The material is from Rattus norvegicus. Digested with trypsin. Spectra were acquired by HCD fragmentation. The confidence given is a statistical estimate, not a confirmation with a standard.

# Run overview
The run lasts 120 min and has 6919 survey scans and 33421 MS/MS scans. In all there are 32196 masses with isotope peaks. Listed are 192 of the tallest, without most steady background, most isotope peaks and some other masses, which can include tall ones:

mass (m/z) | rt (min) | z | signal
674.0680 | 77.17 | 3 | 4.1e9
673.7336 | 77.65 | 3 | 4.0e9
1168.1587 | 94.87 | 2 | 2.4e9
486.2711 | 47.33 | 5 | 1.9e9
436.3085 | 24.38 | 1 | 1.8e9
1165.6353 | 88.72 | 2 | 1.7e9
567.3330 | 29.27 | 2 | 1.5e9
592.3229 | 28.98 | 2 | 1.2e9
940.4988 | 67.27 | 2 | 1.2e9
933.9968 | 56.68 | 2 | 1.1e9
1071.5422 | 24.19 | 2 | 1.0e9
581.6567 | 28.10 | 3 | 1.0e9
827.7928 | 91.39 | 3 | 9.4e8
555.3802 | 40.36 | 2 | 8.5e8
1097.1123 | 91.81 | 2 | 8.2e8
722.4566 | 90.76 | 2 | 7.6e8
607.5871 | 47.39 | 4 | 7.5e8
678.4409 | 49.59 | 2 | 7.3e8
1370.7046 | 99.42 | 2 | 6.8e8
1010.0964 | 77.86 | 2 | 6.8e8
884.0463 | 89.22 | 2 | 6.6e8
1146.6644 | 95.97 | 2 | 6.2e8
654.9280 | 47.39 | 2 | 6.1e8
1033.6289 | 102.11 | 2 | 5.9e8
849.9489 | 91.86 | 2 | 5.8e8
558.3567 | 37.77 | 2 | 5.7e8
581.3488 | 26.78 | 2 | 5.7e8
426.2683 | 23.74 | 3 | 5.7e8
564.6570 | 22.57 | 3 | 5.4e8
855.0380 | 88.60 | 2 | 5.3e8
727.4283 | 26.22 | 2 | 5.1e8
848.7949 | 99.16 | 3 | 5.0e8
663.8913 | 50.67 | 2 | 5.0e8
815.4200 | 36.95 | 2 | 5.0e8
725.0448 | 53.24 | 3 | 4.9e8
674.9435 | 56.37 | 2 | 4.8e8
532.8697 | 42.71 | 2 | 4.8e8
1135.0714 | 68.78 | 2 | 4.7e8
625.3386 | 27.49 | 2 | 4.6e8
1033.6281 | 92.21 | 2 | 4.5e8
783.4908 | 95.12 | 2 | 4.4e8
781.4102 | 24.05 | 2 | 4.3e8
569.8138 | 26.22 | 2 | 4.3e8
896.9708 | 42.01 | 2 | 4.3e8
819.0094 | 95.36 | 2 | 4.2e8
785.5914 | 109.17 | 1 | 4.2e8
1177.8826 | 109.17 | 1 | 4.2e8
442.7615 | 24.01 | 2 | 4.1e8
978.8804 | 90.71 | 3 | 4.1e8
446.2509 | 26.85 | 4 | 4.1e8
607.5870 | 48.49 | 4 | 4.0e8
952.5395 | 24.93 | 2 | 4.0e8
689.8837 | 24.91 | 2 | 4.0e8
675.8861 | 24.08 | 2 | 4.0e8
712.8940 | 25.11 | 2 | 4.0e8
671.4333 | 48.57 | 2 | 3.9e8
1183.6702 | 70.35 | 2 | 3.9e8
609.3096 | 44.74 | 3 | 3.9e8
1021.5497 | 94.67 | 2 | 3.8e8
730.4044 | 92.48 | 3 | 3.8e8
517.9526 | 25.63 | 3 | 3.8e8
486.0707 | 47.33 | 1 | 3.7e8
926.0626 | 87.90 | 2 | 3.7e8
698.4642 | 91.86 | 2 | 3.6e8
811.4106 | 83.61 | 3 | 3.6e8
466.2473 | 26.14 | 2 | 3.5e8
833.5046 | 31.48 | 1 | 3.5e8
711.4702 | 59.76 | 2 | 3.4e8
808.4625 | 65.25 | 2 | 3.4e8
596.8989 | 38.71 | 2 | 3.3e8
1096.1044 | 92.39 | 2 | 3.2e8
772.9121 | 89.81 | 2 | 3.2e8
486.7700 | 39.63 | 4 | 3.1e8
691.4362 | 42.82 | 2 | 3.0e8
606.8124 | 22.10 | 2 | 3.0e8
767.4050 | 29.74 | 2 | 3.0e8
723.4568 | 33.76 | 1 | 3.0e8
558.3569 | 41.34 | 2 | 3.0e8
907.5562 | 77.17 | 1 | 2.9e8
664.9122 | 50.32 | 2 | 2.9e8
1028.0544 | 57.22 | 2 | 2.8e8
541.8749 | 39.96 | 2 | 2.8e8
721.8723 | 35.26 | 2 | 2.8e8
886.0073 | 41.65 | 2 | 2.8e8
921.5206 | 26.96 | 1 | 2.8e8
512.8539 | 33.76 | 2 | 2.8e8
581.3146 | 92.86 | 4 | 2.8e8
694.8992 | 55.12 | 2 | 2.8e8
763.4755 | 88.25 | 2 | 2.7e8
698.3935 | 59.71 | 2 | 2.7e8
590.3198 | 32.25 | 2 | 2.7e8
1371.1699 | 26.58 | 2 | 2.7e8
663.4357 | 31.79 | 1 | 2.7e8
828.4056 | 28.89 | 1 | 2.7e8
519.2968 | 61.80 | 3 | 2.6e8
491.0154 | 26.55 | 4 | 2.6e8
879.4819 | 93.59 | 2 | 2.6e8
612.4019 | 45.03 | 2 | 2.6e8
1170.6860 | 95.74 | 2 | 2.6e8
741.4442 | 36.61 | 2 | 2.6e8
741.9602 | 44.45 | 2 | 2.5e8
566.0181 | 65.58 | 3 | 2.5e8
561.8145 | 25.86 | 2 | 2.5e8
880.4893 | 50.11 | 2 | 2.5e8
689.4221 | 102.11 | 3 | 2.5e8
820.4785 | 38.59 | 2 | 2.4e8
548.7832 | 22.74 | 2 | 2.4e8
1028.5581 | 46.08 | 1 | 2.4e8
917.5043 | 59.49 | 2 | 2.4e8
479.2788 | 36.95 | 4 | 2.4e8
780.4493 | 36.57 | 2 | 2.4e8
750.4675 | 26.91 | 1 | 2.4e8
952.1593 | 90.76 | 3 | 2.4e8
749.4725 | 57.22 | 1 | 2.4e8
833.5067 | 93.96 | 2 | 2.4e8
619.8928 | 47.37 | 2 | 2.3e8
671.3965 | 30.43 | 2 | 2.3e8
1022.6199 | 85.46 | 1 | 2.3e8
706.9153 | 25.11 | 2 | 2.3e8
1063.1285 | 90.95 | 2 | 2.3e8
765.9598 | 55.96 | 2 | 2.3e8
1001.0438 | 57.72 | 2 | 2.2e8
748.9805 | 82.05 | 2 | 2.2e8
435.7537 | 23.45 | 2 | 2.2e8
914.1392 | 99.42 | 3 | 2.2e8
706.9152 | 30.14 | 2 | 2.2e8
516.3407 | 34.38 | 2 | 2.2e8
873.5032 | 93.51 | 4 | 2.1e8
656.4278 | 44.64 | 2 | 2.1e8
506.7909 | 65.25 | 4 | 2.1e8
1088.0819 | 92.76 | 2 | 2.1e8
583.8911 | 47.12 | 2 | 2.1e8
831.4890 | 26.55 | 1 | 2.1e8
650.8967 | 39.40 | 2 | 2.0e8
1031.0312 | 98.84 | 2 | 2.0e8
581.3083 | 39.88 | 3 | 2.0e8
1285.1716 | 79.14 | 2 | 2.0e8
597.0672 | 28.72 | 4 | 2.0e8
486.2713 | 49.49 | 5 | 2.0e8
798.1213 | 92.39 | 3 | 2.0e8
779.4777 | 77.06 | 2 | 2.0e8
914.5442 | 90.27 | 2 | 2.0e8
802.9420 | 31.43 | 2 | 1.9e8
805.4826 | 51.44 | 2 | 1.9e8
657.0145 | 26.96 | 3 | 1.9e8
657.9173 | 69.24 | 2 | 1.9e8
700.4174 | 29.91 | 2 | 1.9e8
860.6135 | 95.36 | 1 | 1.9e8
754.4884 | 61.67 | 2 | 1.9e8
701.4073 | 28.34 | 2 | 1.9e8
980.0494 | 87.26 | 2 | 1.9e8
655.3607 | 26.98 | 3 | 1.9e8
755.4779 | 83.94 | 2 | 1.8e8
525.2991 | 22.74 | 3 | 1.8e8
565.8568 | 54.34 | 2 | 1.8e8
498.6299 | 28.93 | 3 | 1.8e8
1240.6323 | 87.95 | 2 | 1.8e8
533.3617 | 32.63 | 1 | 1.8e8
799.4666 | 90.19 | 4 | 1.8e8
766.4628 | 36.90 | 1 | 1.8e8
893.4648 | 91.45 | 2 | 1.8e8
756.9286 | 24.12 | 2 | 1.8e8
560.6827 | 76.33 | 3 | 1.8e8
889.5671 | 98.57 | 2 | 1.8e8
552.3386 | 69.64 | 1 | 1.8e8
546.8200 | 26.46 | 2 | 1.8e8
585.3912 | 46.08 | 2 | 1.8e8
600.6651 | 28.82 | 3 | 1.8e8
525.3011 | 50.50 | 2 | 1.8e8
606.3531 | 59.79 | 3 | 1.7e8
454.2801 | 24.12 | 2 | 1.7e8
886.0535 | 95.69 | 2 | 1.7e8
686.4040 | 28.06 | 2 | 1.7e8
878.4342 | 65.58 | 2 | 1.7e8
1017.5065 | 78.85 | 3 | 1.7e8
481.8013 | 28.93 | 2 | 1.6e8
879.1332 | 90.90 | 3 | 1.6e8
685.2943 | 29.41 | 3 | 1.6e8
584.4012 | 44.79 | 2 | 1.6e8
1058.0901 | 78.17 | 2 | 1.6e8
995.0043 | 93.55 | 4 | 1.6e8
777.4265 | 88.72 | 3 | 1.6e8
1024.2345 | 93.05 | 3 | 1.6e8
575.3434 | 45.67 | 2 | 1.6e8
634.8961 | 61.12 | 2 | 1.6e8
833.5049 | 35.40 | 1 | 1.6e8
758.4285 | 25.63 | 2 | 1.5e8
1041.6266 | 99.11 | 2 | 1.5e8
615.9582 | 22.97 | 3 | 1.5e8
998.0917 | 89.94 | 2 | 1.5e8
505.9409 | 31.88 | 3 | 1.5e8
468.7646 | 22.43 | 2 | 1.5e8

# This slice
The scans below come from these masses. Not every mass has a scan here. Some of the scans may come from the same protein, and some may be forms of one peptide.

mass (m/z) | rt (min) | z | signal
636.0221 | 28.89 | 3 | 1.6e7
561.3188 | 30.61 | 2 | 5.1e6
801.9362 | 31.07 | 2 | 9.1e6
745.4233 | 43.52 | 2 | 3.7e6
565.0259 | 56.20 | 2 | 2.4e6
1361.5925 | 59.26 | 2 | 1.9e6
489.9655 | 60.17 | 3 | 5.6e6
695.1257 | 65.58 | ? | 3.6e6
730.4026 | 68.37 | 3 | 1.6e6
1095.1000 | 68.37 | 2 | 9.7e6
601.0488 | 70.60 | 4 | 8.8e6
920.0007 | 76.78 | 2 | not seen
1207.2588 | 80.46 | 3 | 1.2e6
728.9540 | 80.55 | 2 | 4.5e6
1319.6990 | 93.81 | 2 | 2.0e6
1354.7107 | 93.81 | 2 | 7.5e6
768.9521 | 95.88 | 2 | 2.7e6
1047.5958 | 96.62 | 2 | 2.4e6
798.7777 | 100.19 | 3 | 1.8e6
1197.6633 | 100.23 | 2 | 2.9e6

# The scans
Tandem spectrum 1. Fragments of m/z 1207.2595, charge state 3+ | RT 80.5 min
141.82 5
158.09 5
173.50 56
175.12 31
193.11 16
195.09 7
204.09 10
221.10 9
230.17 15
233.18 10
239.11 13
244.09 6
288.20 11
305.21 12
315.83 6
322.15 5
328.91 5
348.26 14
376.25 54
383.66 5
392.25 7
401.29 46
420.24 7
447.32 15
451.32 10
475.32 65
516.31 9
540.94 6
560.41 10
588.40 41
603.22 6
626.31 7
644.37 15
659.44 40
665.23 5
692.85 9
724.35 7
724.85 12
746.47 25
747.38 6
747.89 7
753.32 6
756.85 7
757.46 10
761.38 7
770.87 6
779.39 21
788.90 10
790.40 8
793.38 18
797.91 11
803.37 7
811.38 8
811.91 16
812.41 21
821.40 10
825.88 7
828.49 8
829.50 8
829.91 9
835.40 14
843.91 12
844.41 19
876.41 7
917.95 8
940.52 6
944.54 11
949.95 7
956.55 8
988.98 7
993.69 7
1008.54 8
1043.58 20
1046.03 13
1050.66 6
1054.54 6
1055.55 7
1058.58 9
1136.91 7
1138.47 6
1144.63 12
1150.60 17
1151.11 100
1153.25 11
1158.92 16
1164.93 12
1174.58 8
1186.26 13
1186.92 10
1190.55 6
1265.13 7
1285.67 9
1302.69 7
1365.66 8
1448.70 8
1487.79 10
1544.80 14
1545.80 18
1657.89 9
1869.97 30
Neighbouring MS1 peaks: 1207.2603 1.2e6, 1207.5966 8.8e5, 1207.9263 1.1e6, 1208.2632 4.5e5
Assignments:
175.12 y1
288.20 y2
401.29 y3
516.31 y4
644.37 y5
757.46 y6
828.49 y7
956.55 y8
1043.58 y9
1144.63 y10
1302.69 y12
1487.79 y14
1544.80 y15
1657.89 y16
1869.97 y18
1054.54 y20^2+
376.25 b1
475.32 b2
588.40 b3
659.44 b4
746.47 b5
1008.54 b7
1365.66 b10
158.09 y1-NH3
1285.67 y12-NH3
1046.03 y20-NH3^2+
944.54 b7-CH4SO
1058.58 b8-CH4SO
1448.70 b11-CH4SO
348.26 a1
447.32 a2
560.41 a3
221.10 internal HT-H2O
239.11 internal HT
244.09 internal NE
305.21 whole tag
829.50 y7 isotope
1545.80 y15 isotope
Peptide call: (tmtpro)-AVLASM(ox)DNENM(ox)HTPDIGGQGTTSQAIQDIIR
Estimated probability: 99%
Close rivals: none
Protein: Isocitrate dehydrogenase [NAD] subunit gamma 1, mitochondrial (Idh3g, P41565)

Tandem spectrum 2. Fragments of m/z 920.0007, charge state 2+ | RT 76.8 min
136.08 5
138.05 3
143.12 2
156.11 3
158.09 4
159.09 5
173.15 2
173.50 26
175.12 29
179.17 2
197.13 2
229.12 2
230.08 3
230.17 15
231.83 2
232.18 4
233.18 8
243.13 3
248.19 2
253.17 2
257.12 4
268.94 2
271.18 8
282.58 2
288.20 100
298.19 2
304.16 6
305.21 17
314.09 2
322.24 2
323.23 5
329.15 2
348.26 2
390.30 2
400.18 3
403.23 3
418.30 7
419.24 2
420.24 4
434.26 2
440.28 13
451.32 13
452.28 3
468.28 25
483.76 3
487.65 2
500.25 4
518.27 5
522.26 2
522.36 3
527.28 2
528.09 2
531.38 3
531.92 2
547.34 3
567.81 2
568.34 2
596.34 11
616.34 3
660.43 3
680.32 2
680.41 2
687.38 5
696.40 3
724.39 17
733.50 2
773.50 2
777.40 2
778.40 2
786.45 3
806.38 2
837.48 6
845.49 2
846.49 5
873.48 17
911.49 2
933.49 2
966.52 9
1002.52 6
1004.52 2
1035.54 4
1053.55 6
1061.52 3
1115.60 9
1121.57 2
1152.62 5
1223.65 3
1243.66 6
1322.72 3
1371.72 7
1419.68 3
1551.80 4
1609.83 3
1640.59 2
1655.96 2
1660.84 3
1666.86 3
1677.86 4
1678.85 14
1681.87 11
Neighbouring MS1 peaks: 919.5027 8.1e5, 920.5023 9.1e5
Assignments:
175.12 y1
288.20 y2
403.23 y3
616.34 y5
687.38 y6
786.45 y7
873.48 y8
1002.52 y9
1115.60 y10
1243.66 y11
1371.72 y12
468.28 b1
596.34 b2
724.39 b3
837.48 b4
966.52 b5
1053.55 b6
1152.62 b7
1223.65 b8
1322.72 b9
1551.80 b11
158.09 y1-NH3
271.18 y2-NH3
500.25 y4-NH3
1035.54 b6-H2O
440.28 a1
568.34 a2
696.40 a3
911.49 precursor-NH3^2+
229.12 internal DI
230.08 internal ND
243.13 internal LE
257.12 internal QQ
329.15 internal VND
400.18 internal AVND
136.08 imm(Y)
305.21 whole tag
Peptide call: (tmtpro)-YQQLESVAVNDIR
Estimated probability: 99%
Close rivals: none
Protein: Bridge-like lipid transfer protein family member 1 (Bltp1, F1LVK0)

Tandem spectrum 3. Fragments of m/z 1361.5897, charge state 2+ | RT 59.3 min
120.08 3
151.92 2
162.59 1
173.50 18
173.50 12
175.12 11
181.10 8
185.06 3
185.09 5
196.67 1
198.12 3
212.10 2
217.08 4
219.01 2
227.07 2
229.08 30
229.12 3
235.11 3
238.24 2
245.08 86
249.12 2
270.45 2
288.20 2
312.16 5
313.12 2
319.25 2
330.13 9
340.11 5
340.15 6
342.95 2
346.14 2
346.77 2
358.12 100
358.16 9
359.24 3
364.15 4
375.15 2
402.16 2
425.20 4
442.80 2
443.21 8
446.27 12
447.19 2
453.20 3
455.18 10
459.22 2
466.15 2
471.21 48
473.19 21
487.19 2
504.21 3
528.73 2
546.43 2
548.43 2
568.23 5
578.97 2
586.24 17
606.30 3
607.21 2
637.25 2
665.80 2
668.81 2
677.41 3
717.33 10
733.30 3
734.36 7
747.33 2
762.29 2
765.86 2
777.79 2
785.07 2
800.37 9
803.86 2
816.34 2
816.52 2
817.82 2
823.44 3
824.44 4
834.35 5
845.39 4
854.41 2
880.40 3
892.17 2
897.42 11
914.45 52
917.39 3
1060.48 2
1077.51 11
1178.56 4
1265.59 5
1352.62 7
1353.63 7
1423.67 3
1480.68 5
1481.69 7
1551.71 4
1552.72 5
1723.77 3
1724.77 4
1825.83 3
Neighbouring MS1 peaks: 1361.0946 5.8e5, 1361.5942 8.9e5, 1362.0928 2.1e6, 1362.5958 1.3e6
Assignments:
175.12 y1
288.20 y2
359.24 y3
446.27 y4
606.30 y5
734.36 y6
229.08 b2
358.12 b3
471.21 b4
586.24 b5
733.30 b6
834.35 b7
717.33 y6-NH3
914.45 y8-CH4SO
1077.51 y9-CH4SO
1178.56 y10-CH4SO
1265.59 y11-CH4SO
1352.62 y12-CH4SO
1423.67 y13-CH4SO
1480.68 y14-CH4SO
1551.71 y15-CH4SO
1723.77 y17-CH4SO
340.11 b3-H2O
453.20 b4-H2O
568.23 b5-H2O
816.34 b7-H2O
917.39 b8-H2O
330.13 a3
443.21 a4
340.15 internal DEI-H2O
346.14 internal DFT-H2O
358.16 internal DEI
364.15 internal DFT
375.15 internal TTGD
473.19 internal DEID
120.08 imm(F)
1353.63 y12-CH4SO isotope
1481.69 y14-CH4SO isotope
1552.72 y15-CH4SO isotope
1724.77 y17-CH4SO isotope
Peptide call: (ac)-ADEIDFTTGDAGASSTYPM(ox)QC(cam)SALR
Estimated probability: 99%
Close rivals: none
Protein: a variant or close relative of Eukaryotic translation initiation factor 5A-1 (Eif5a, Q3T1J1)

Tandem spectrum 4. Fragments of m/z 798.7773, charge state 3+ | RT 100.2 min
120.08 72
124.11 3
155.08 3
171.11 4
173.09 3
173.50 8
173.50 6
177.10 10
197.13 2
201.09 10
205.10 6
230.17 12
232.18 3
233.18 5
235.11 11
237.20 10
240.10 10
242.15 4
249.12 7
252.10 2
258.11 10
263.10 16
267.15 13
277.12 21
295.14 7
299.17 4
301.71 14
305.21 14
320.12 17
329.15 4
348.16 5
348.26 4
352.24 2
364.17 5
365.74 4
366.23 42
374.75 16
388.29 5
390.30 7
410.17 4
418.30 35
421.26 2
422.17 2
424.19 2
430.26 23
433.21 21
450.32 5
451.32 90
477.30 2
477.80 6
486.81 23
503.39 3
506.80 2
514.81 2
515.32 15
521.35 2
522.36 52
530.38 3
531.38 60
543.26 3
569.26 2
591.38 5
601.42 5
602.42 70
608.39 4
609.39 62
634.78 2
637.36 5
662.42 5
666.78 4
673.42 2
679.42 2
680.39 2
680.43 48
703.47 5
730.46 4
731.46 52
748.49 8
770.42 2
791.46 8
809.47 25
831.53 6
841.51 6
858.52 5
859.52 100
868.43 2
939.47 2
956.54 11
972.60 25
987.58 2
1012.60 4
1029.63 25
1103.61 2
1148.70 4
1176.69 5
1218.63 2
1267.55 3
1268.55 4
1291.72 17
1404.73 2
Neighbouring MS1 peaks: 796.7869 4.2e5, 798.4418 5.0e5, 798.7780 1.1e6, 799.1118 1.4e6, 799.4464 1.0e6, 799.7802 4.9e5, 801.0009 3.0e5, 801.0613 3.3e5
Assignments:
451.32 y1
522.36 y2
609.39 y3
680.43 y4
809.47 y5
956.54 y6
1103.61 y7
1218.63 y8
418.30 b1
531.38 b2
602.42 b3
731.46 b4
859.52 b5
972.60 b6
1029.63 b7
1176.69 b8
1291.72 b9
591.38 y3-H2O
662.42 y4-H2O
791.46 y5-H2O
841.51 b5-H2O
1012.60 b7-NH3
390.30 a1
503.39 a2
703.47 a4
831.53 a5
1148.70 a8
171.11 internal LG
173.09 internal AE-CO
177.10 internal GF-CO
201.09 internal AE
205.10 internal GF
235.11 internal FD-CO
240.10 internal EQ-H2O
242.15 internal QL
249.12 internal FE-CO
258.11 internal EQ
263.10 internal FD
267.15 internal FF-CO
277.12 internal FE
295.14 internal FF
299.17 internal QLG
320.12 internal GFD
329.15 internal AEQ
348.16 internal FEA
410.17 internal FDF
424.19 internal FFE
433.21 internal LGFD
120.08 imm(F)
305.21 whole tag
Peptide call: (tmtpro)-LLAEQLGFDFFEASAK(tmtpro)
Estimated probability: 99%
Close rivals: none
Protein: Ras-related protein Rab-3B (Rab3b, Q63941)

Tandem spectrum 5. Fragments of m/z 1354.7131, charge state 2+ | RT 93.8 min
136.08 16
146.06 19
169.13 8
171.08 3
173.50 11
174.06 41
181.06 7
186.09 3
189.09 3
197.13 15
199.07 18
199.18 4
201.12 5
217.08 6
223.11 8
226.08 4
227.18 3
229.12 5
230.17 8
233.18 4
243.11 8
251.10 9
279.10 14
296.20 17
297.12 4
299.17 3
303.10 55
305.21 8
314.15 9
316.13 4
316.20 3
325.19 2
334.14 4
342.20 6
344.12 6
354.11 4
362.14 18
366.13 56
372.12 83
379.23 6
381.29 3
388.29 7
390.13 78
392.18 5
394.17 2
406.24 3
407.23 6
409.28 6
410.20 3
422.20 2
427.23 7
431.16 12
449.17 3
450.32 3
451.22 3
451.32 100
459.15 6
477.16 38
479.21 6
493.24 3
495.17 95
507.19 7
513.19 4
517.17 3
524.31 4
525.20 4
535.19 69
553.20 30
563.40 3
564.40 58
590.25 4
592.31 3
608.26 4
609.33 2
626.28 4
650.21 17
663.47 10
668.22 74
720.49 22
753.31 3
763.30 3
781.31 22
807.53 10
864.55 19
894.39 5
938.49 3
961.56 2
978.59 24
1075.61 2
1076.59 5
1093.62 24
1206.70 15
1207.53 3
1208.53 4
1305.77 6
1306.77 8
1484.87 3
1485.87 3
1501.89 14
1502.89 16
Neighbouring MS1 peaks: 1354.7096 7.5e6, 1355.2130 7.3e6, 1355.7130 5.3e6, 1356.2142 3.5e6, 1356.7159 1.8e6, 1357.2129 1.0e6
Assignments:
451.32 y1
564.40 y2
663.47 y3
720.49 y4
807.53 y5
864.55 y6
978.59 y7
1093.62 y8
1206.70 y9
1305.77 y10
1501.89 y12
174.06 b1
303.10 b2
390.13 b3
553.20 b4
668.22 b5
781.31 b6
894.39 b7
1207.53 b10
961.56 y7-NH3
1075.61 y8-H2O
1076.59 y8-NH3
1484.87 y12-NH3
372.12 b3-H2O
535.19 b4-H2O
650.21 b5-H2O
763.30 b6-H2O
146.06 a1
362.14 a3
525.20 a4
753.31 a6
169.13 internal PV-CO
186.09 internal AN
189.09 internal ES-CO
197.13 internal PV
199.07 internal ES-H2O
199.18 internal II-CO
201.12 internal DI-CO
217.08 internal ES
223.11 internal SY-CO
227.18 internal II
229.12 internal DI
243.11 internal NQ
251.10 internal SY
279.10 internal YD
296.20 internal PVV
299.17 internal IAN
314.15 internal ANQ
325.19 internal QPV
342.20 internal DII
366.13 internal SYD
392.18 internal YDI
409.28 internal PVVI
427.23 internal IANQ
479.21 internal SYDI
495.17 internal ESYD
524.31 internal PVVID
136.08 imm(Y)
305.21 whole tag
1208.53 b10 isotope
1306.77 y10 isotope
1485.87 y12-NH3 isotope
1502.89 y12 isotope
Peptide call: (ac)-MESYDIIANQPVVIDNGSGVIK(tmtpro)
Estimated probability: 99%
Close rivals: none
Protein: a variant or close relative of Alpha-centractin (Actr1a, P85515)

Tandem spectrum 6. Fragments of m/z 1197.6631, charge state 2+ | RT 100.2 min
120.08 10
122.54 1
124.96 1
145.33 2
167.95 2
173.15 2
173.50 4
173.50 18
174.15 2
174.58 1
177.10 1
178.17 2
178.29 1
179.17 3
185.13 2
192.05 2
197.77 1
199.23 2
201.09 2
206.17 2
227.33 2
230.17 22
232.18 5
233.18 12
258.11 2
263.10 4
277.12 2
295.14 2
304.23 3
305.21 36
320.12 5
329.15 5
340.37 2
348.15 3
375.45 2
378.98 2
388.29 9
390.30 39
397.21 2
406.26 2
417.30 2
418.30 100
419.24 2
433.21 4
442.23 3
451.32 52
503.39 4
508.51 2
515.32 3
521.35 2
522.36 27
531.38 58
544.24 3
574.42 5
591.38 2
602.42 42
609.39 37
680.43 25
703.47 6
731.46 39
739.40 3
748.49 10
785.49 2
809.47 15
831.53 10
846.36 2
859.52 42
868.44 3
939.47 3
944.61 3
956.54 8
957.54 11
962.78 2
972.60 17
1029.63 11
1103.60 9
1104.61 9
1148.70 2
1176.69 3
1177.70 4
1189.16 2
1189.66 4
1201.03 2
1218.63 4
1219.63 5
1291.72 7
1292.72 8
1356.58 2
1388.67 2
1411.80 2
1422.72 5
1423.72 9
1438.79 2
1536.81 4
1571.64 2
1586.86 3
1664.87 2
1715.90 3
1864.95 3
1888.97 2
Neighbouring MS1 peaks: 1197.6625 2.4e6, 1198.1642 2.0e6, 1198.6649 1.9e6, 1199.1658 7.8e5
Same neutral mass as scan 4, in a different charge state and at about the same time. Recurring here: that scan's y1, y2, y3, y4, y5, y6, y7 and y8.
Assignments:
451.32 y1
522.36 y2
609.39 y3
680.43 y4
809.47 y5
956.54 y6
1103.60 y7
1218.63 y8
1422.72 y10
418.30 b1
531.38 b2
602.42 b3
731.46 b4
859.52 b5
972.60 b6
1029.63 b7
1176.69 b8
1291.72 b9
1438.79 b10
591.38 y3-H2O
390.30 a1
503.39 a2
574.42 a3
703.47 a4
831.53 a5
944.61 a6
1148.70 a8
1189.16 precursor-NH3^2+
185.13 internal LA
201.09 internal AE
258.11 internal EQ
263.10 internal FD
277.12 internal FE
295.14 internal FF
320.12 internal GFD
329.15 internal AEQ
348.15 internal FEA
433.21 internal LGFD
442.23 internal LAEQ
120.08 imm(F)
305.21 whole tag
1104.61 y7 isotope
1177.70 b8 isotope
1189.66 precursor-NH3^2+ isotope
1219.63 y8 isotope
1292.72 b9 isotope
Peptide call: (tmtpro)-LLAEQLGFDFFEASAK(tmtpro)
Estimated probability: 99%
Close rivals: none
Protein: Ras-related protein Rab-3B (Rab3b, Q63941)

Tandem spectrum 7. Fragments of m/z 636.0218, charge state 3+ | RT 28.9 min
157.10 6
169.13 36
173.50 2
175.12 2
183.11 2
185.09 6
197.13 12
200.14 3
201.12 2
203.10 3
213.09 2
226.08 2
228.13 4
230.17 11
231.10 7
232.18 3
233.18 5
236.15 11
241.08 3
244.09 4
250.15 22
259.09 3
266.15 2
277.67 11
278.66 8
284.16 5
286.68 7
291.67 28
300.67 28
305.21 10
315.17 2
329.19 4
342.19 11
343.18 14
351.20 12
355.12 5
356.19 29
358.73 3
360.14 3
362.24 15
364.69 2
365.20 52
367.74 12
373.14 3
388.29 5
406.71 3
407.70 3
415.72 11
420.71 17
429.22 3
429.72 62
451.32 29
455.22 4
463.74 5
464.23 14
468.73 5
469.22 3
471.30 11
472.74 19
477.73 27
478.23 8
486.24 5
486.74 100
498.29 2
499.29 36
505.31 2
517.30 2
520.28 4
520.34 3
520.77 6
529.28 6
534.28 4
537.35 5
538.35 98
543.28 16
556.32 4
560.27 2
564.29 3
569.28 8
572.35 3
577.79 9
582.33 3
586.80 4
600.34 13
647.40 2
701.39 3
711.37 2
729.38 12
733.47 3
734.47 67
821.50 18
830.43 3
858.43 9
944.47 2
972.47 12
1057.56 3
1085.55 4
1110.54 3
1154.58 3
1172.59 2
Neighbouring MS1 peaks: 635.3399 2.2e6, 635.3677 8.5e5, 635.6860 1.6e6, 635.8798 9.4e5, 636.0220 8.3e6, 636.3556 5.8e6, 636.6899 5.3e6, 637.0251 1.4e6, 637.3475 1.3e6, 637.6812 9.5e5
Assignments:
451.32 y1
538.35 y2
734.47 y4
367.74 y4^2+
821.50 y5
362.24 b1
499.29 b2
250.15 b2^2+
600.34 b3
300.67 b3^2+
729.38 b4
365.20 b4^2+
858.43 b5
429.72 b5^2+
972.47 b6
486.74 b6^2+
1085.55 b7
543.28 b7^2+
1172.59 b8
586.80 b8^2+
520.34 y2-H2O
358.73 y4-H2O^2+
582.33 b3-H2O
291.67 b3-H2O^2+
711.37 b4-H2O
356.19 b4-H2O^2+
420.71 b5-H2O^2+
477.73 b6-H2O^2+
478.23 b6-NH3^2+
534.28 b7-H2O^2+
1154.58 b8-H2O
577.79 b8-H2O^2+
471.30 a2
572.35 a3
701.39 a4
830.43 a5
944.47 a6
1057.56 a7
157.10 internal SP-CO
169.13 internal PV-CO
183.11 internal LS-H2O
185.09 internal SP
197.13 internal PV
200.14 internal NL-CO
201.12 internal LS
203.10 internal TE-CO
213.09 internal TE-H2O
226.08 internal EN-H2O
228.13 internal NL
231.10 internal TE
241.08 internal EE-H2O
244.09 internal EN
259.09 internal EE
266.15 internal SPV-H2O
284.16 internal SPV
315.17 internal NLS
355.12 internal EEN-H2O
360.14 internal TEE
373.14 internal EEN
305.21 whole tag
Peptide call: (tmtpro)-GHTEENLSPVSK(tmtpro)
Estimated probability: 99%
Close rivals: none
Protein: Family with sequence similarity 169, member A (Fam169a, A0A8I6G2A6)

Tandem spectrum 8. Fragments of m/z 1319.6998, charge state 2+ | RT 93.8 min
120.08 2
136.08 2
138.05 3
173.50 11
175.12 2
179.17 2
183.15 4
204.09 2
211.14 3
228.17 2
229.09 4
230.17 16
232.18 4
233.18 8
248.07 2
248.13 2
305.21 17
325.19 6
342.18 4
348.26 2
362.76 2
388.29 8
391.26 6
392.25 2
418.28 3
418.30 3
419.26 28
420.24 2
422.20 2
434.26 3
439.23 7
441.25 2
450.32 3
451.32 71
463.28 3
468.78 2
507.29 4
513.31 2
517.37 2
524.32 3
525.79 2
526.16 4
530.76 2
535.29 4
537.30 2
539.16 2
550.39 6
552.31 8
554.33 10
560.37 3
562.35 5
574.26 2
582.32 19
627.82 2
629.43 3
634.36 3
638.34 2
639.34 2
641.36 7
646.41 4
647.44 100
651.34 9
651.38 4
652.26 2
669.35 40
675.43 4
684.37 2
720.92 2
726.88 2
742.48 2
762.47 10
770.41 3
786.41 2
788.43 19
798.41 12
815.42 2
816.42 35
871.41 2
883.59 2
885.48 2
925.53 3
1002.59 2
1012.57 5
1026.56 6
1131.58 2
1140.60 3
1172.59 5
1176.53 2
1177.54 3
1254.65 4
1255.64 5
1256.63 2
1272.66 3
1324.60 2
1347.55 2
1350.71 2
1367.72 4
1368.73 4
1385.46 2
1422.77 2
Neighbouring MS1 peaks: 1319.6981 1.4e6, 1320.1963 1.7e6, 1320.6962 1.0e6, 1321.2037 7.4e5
Assignments:
451.32 y1
550.39 y2
647.44 y3
762.47 y4
925.53 y5
1012.57 y6
1172.59 y7
419.26 b1
582.32 b2
669.35 b3
816.42 b4
1026.56 b6
1140.60 b7
1254.65 b8
1367.72 b9
629.43 y3-H2O
627.82 y8-NH3^2+
684.37 y9-NH3^2+
651.34 b3-H2O
798.41 b4-H2O
1350.71 b9-NH3
391.26 a1
554.33 a2
641.36 a3
788.43 a4
183.15 internal PL-CO
211.14 internal PL
229.09 internal NN
248.07 internal C(cam)S
325.19 internal PLN
342.18 internal LNN
439.23 internal PLNN
441.25 internal NNLV
526.16 internal C(cam)SYD
552.31 internal PLNNL
651.38 internal PLNNLV
120.08 imm(F)
136.08 imm(Y)
305.21 whole tag
1255.64 b8 isotope
1368.73 b9 isotope
Peptide call: (tmtpro)-NYSFPLNNLVC(cam)SYDPVK(tmtpro)
Estimated probability: 99%
Close rivals: none
Protein: Deubiquitinating protein VCPIP1 (Vcpip1, Q8CF97)

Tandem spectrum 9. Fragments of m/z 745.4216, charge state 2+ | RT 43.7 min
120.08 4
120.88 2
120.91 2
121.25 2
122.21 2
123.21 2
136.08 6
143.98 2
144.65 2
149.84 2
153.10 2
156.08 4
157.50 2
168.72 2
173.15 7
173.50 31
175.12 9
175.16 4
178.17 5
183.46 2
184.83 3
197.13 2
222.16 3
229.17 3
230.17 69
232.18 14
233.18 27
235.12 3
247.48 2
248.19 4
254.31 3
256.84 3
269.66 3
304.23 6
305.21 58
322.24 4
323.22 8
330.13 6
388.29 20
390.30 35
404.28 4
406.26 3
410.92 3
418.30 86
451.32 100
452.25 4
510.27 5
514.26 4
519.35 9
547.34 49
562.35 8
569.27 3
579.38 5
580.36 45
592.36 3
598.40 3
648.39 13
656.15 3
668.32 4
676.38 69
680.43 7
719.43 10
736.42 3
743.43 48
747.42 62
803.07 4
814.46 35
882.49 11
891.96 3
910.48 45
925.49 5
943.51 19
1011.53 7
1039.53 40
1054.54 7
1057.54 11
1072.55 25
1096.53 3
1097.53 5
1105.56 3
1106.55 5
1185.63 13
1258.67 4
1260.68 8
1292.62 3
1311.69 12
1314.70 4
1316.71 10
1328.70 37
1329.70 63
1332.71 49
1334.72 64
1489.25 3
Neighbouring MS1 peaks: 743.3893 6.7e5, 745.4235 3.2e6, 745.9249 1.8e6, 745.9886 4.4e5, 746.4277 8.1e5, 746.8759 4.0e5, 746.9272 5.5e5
Assignments:
451.32 y1
580.36 y2
743.43 y3
814.46 y4
943.51 y5
1072.55 y6
418.30 b1
547.34 b2
676.38 b3
747.42 b4
910.48 b5
1039.53 b6
562.35 y2-H2O
925.49 y5-H2O
1054.54 y6-H2O
390.30 a1
519.35 a2
648.39 a3
719.43 a4
882.49 a5
1011.53 a6
736.42 precursor-H2O^2+
330.13 internal EEA
136.08 imm(Y)
305.21 whole tag
Peptide call: (tmtpro)-LEEAYEK(tmtpro)
Estimated probability: 80%
Close rivals: (tmtpro)-IEEAYEK(tmtpro) 15%
Protein: Exocyst complex component 4 (Exoc4, Q62824)

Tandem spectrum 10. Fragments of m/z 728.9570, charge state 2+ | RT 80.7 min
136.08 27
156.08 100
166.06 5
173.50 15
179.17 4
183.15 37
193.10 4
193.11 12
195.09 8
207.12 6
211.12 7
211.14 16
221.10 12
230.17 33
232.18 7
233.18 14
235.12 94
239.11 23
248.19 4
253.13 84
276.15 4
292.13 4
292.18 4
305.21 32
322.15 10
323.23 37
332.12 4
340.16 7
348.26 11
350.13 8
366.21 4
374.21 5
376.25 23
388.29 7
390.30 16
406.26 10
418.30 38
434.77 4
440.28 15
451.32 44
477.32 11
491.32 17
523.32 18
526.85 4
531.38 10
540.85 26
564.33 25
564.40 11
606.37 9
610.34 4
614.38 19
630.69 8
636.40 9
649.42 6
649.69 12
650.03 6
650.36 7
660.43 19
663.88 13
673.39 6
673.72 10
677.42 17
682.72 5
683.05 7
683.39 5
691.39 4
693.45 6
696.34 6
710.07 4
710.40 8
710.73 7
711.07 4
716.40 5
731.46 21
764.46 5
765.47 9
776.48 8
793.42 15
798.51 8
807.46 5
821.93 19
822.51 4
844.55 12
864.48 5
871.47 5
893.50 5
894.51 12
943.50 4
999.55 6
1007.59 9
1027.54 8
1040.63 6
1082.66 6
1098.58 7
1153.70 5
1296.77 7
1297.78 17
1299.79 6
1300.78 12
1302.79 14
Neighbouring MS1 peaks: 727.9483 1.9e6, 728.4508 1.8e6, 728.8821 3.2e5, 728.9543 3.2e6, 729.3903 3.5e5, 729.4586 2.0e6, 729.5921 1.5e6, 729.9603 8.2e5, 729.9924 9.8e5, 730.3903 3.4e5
Assignments:
451.32 y1
564.40 y2
693.45 y3
376.25 b1
523.32 b2
636.40 b3
764.46 b4
893.50 b5
348.26 a1
305.21 whole tag
Peptide call: (tmtpro)-AFLQELK(tmtpro)
Estimated probability: 90%
Close rivals: none
Protein: Glutamate carboxypeptidase 2 (Folh1, P70627)

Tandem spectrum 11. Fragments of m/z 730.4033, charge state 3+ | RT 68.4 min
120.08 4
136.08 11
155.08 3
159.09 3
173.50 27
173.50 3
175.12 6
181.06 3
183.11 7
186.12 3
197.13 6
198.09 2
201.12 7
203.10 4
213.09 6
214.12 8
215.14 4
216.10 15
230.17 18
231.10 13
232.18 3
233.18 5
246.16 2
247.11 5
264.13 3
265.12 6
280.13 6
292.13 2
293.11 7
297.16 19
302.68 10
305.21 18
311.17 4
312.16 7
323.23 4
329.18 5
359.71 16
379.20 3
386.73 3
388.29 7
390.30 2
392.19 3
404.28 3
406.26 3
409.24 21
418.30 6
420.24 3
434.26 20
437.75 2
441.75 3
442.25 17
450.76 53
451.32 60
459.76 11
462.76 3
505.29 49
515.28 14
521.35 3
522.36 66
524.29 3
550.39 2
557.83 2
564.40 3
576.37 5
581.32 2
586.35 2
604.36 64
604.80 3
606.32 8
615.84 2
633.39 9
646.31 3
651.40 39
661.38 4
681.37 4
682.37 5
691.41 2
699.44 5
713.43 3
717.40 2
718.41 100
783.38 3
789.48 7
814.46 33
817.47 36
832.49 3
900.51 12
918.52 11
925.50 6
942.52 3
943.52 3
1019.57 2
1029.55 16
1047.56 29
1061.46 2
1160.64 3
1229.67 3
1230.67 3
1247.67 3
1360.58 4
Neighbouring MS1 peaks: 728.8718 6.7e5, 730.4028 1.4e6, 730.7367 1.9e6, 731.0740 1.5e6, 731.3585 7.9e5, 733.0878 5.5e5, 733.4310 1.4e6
Assignments:
451.32 y1
522.36 y2
651.40 y3
814.46 y4
942.52 y5
1029.55 y6
515.28 y6^2+
434.26 b1
505.29 b2
604.36 b3
718.41 b4
817.47 b5
918.52 b6
1047.56 b7
1160.64 b8
1247.67 b9
633.39 y3-H2O
925.50 y5-NH3
462.76 y5-H2O^2+
586.35 b3-H2O
900.51 b6-H2O
1229.67 b9-H2O
406.26 a1
576.37 a3
789.48 a5
1019.57 a7
183.11 internal VT-H2O
186.12 internal VN-CO
198.09 internal SQ-H2O
201.12 internal VT
203.10 internal TE-CO
213.09 internal TE-H2O
214.12 internal VN
216.10 internal SQ
231.10 internal TE
264.13 internal QY-CO
265.12 internal YE-CO
292.13 internal QY
293.11 internal YE
311.17 internal ISQ-H2O
329.18 internal ISQ
136.08 imm(Y)
305.21 whole tag
943.52 y5 isotope
1230.67 b9-H2O isotope
Peptide call: (tmtpro)-EAVNVTEISQYEAK(tmtpro)
Estimated probability: 99%
Close rivals: none
Protein: Family with sequence similarity 169, member A (Fam169a, A0A8I6G2A6)
Apparently also in the isolation window: (tmtpro)-DWILPSDYDHAEAEAR, charge 3, m/z 731.36; its peaks: y1 175.12, y2 246.16, b2 606.32, y6 646.31, y7 783.38, b4 832.49, y9 1061.46, y12 1360.58

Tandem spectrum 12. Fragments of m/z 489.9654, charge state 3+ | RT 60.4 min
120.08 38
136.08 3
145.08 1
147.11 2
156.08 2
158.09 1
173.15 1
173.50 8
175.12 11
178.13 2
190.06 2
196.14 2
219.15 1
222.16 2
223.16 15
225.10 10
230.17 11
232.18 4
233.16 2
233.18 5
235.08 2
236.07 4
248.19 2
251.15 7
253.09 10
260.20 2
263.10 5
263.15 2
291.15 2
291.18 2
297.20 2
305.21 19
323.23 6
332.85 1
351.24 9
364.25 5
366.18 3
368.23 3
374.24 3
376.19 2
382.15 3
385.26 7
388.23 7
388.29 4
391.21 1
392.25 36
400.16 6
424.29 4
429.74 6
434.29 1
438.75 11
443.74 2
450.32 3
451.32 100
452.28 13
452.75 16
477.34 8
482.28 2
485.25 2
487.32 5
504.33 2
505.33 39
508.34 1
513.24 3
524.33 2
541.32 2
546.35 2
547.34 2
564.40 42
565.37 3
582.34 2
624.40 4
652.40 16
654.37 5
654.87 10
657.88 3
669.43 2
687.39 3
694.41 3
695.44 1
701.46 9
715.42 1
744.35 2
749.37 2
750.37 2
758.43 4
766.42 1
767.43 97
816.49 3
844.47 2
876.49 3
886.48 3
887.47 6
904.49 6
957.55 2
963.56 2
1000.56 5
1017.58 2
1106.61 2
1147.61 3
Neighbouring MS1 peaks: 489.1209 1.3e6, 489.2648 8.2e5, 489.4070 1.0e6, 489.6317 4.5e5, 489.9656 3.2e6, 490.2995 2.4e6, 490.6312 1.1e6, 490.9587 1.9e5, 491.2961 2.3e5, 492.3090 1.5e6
Assignments:
451.32 y1
564.40 y2
701.46 y3
351.24 y3^2+
816.49 y4
963.56 y5
482.28 y5^2+
392.25 b1
505.33 b2
652.40 b3
767.43 b4
904.49 b5
452.75 b5^2+
434.29 y1-NH3
487.32 b2-H2O
886.48 b5-H2O
443.74 b5-H2O^2+
364.25 a1
477.34 a2
624.40 a3
876.49 a5
223.16 internal HI-CO
225.10 internal DH-CO
251.15 internal HI
253.09 internal DH
263.10 internal FD
366.18 internal DHI
376.19 internal IFD
400.16 internal FDH
513.24 internal IFDH
120.08 imm(F)
305.21 whole tag
Peptide call: (tmtpro)-SIFDHIK(tmtpro)
Estimated probability: 99%
Close rivals: none
Protein: Mitochondrial fission regulator (Q7TP73)

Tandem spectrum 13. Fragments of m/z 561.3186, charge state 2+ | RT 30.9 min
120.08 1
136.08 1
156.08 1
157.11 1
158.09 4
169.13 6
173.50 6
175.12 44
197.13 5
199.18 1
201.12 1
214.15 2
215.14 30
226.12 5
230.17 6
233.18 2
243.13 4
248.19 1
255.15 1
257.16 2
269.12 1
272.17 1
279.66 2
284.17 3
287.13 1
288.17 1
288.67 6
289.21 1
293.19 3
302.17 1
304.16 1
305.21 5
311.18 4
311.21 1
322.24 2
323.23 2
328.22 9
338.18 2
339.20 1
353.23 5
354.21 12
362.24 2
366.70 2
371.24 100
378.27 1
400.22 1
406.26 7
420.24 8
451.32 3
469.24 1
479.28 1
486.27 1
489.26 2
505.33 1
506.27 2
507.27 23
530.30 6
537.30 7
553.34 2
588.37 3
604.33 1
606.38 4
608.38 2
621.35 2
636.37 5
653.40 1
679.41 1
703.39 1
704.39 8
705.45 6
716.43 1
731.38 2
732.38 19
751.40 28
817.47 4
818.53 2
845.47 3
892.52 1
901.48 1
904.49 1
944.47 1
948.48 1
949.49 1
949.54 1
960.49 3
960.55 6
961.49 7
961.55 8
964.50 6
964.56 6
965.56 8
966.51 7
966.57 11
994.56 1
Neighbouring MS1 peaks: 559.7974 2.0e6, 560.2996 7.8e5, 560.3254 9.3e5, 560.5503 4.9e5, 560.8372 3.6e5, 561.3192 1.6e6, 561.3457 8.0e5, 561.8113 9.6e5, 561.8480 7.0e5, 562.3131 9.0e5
Assignments:
175.12 y1
371.24 y3
486.27 y4
406.26 b1
537.30 b2
636.37 b3
751.40 b4
157.11 y1-H2O
158.09 y1-NH3
257.16 y2-NH3
353.23 y3-H2O
354.21 y3-NH3
469.24 y4-NH3
378.27 a1
608.38 a3
169.13 internal PV-CO
197.13 internal PV
305.21 whole tag
Peptide call: (tmtpro)-TMVDPVR
Estimated probability: 80%
Close rivals: none
Protein: Surfeit locus protein 1 (Surf4, A0A8L2UMZ7), if the peptide is right

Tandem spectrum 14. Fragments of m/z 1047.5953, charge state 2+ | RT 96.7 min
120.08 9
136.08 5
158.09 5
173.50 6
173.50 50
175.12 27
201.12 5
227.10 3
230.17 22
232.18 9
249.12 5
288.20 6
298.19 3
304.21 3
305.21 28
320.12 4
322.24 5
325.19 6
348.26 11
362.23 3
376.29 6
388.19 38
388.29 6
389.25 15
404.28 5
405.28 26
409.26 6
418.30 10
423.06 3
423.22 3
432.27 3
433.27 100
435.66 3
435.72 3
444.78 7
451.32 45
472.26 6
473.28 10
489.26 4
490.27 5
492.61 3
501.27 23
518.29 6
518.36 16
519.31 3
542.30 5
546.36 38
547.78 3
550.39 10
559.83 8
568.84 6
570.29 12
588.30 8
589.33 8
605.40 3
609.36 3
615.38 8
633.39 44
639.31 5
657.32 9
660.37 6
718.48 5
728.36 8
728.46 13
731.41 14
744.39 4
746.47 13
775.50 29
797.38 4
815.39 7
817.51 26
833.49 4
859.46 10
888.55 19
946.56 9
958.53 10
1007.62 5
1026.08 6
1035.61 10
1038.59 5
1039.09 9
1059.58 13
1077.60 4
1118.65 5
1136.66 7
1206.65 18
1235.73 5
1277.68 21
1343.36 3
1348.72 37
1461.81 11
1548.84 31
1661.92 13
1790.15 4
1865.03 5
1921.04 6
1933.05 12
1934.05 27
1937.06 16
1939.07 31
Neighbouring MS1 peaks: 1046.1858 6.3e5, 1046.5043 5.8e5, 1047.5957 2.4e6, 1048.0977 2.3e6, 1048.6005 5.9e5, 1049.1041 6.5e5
Assignments:
175.12 y1
288.20 y2
389.25 y3
518.29 y4
589.33 y5
660.37 y6
731.41 y7
859.46 y8
958.53 y9
1059.58 y10
1206.65 y11
1277.68 y12
1348.72 y13
1461.81 y14
1548.84 y15
1661.92 y16
433.27 b1
546.36 b2
633.39 b3
746.47 b4
817.51 b5
888.55 b6
1035.61 b7
1136.66 b8
1235.73 b9
158.09 y1-NH3
501.27 y4-NH3
615.38 b3-H2O
728.46 b4-H2O
1118.65 b8-H2O
405.28 a1
518.36 a2
605.40 a3
718.48 a4
1007.62 a7
1038.59 precursor-H2O^2+
1039.09 precursor-NH3^2+
201.12 internal IS
249.12 internal FT
120.08 imm(F)
305.21 whole tag
Peptide call: (tmtpro)-QISIAAFTVQAAAETLR
Estimated probability: 99%
Close rivals: none
Protein: Glutamate carboxypeptidase 2 (Folh1, P70627)

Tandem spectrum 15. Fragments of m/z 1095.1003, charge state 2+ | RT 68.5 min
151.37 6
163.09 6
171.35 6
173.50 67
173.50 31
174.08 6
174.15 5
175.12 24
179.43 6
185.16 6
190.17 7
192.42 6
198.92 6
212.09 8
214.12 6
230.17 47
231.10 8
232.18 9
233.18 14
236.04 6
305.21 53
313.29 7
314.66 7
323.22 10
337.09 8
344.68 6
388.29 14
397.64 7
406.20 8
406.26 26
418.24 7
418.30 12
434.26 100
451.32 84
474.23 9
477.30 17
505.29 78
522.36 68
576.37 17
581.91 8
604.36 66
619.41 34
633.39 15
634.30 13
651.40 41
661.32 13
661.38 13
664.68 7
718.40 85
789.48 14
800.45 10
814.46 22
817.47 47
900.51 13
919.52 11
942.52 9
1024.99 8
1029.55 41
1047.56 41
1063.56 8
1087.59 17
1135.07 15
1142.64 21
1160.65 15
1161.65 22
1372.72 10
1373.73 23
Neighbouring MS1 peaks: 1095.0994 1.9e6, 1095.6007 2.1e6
The same neutral mass as scan 11, at another charge and at about the same time. Recurring here: that scan's b7, b8, y1, y2, y3, y4, y5 and y6.
Assignments:
451.32 y1
522.36 y2
651.40 y3
814.46 y4
942.52 y5
1029.55 y6
1142.64 y7
1372.72 y9
434.26 b1
505.29 b2
604.36 b3
718.40 b4
817.47 b5
1047.56 b7
1160.65 b8
633.39 y3-H2O
800.45 b5-NH3
900.51 b6-H2O
406.26 a1
477.30 a2
576.37 a3
789.48 a5
214.12 internal VN
231.10 internal TE
305.21 whole tag
Peptide call: (tmtpro)-EAVNVTEISQYEAK(tmtpro)
Estimated probability: 99%
Close rivals: none
Protein: Family with sequence similarity 169, member A (Fam169a, A0A8I6G2A6)

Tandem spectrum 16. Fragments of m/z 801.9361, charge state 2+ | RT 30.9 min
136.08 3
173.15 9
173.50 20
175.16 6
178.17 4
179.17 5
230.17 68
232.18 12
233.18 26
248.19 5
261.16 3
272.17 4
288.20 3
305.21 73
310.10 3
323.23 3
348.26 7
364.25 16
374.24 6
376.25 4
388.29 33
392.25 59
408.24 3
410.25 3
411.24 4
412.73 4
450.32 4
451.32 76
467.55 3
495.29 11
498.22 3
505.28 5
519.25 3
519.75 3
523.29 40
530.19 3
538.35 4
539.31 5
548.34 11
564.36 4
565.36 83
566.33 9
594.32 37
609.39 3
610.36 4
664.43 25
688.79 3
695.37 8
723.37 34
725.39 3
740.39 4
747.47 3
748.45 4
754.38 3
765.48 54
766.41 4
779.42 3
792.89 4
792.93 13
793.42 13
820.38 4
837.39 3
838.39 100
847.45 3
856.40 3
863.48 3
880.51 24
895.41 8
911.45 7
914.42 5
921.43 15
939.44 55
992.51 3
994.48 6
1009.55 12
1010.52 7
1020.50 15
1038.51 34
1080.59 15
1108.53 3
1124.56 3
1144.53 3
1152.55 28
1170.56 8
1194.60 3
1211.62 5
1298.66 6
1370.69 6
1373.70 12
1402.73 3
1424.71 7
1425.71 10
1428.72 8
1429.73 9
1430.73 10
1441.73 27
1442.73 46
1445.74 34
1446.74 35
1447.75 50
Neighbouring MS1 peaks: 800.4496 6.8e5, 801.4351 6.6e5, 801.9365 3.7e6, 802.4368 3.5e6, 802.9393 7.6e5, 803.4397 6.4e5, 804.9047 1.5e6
Assignments:
451.32 y1
565.36 y2
664.43 y3
765.48 y4
880.51 y5
1009.55 y6
505.28 y6^2+
1080.59 y7
1211.62 y8
392.25 b1
523.29 b2
594.32 b3
723.37 b4
838.39 b5
939.44 b6
1038.51 b7
1152.55 b8
548.34 y2-NH3
747.47 y4-H2O
748.45 y4-NH3
374.24 y4-H2O^2+
863.48 y5-NH3
1194.60 y8-NH3
820.38 b5-H2O
921.43 b6-H2O
1020.50 b7-H2O
364.25 a1
495.29 a2
566.33 a3
695.37 a4
911.45 a6
1010.52 a7
1124.56 a8
792.93 precursor-H2O^2+
793.42 precursor-NH3^2+
305.21 whole tag
Peptide call: (tmtpro)-SMAEDTVNK(tmtpro)
Estimated probability: 99%
Close rivals: none
Protein: Glycerol-3-phosphate dehydrogenase, mitochondrial (Gpd2, P35571)

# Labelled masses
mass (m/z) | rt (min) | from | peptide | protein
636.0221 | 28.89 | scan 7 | (tmtpro)-GHTEENLSPVSK(tmtpro) | Fam169a
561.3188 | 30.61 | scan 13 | (tmtpro)-TMVDPVR (uncertain) | Surf4, if the peptide is right
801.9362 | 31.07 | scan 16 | (tmtpro)-SMAEDTVNK(tmtpro) | Gpd2
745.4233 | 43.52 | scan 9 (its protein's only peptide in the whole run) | (tmtpro)-LEEAYEK(tmtpro) (I or L uncertain) | Exoc4 (rests on one peptide)
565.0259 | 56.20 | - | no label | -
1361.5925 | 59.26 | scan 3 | (ac)-ADEIDFTTGDAGASSTYPM(ox)QC(cam)SALR | a variant or close relative of Eif5a
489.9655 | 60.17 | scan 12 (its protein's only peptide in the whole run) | (tmtpro)-SIFDHIK(tmtpro) | Mitochondrial fission regulator (Q7TP73) (rests on one peptide)
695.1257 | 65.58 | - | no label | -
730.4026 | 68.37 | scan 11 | (tmtpro)-EAVNVTEISQYEAK(tmtpro) | Fam169a
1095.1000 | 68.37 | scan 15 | (tmtpro)-EAVNVTEISQYEAK(tmtpro) | Fam169a
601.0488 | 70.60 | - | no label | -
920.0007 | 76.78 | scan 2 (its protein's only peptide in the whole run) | (tmtpro)-YQQLESVAVNDIR | Bltp1 (rests on one peptide)
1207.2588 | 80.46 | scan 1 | (tmtpro)-AVLASM(ox)DNENM(ox)HTPDIGGQGTTSQAIQDIIR | Idh3g
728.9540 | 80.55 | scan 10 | (tmtpro)-AFLQELK(tmtpro) | Folh1
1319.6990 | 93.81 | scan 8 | (tmtpro)-NYSFPLNNLVC(cam)SYDPVK(tmtpro) | Vcpip1
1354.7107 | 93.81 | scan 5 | (ac)-MESYDIIANQPVVIDNGSGVIK(tmtpro) | a variant or close relative of Actr1a
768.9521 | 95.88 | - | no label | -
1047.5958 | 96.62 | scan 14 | (tmtpro)-QISIAAFTVQAAAETLR | Folh1
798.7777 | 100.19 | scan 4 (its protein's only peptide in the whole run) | (tmtpro)-LLAEQLGFDFFEASAK(tmtpro) | Rab3b (rests on one peptide)
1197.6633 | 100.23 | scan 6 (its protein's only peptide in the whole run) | (tmtpro)-LLAEQLGFDFFEASAK(tmtpro) | Rab3b (rests on one peptide)

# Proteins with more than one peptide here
- Scans 7, 11 and 15: 2 peptides of Family with sequence similarity 169, member A (Fam169a, A0A8I6G2A6). These scans cover residues 264-277 and 506-517 of its 666 residues.
- Scans 10 and 14: 2 peptides of Glutamate carboxypeptidase 2 (Folh1, P70627). These scans cover residues 62-68 and 733-749 of its 752 residues.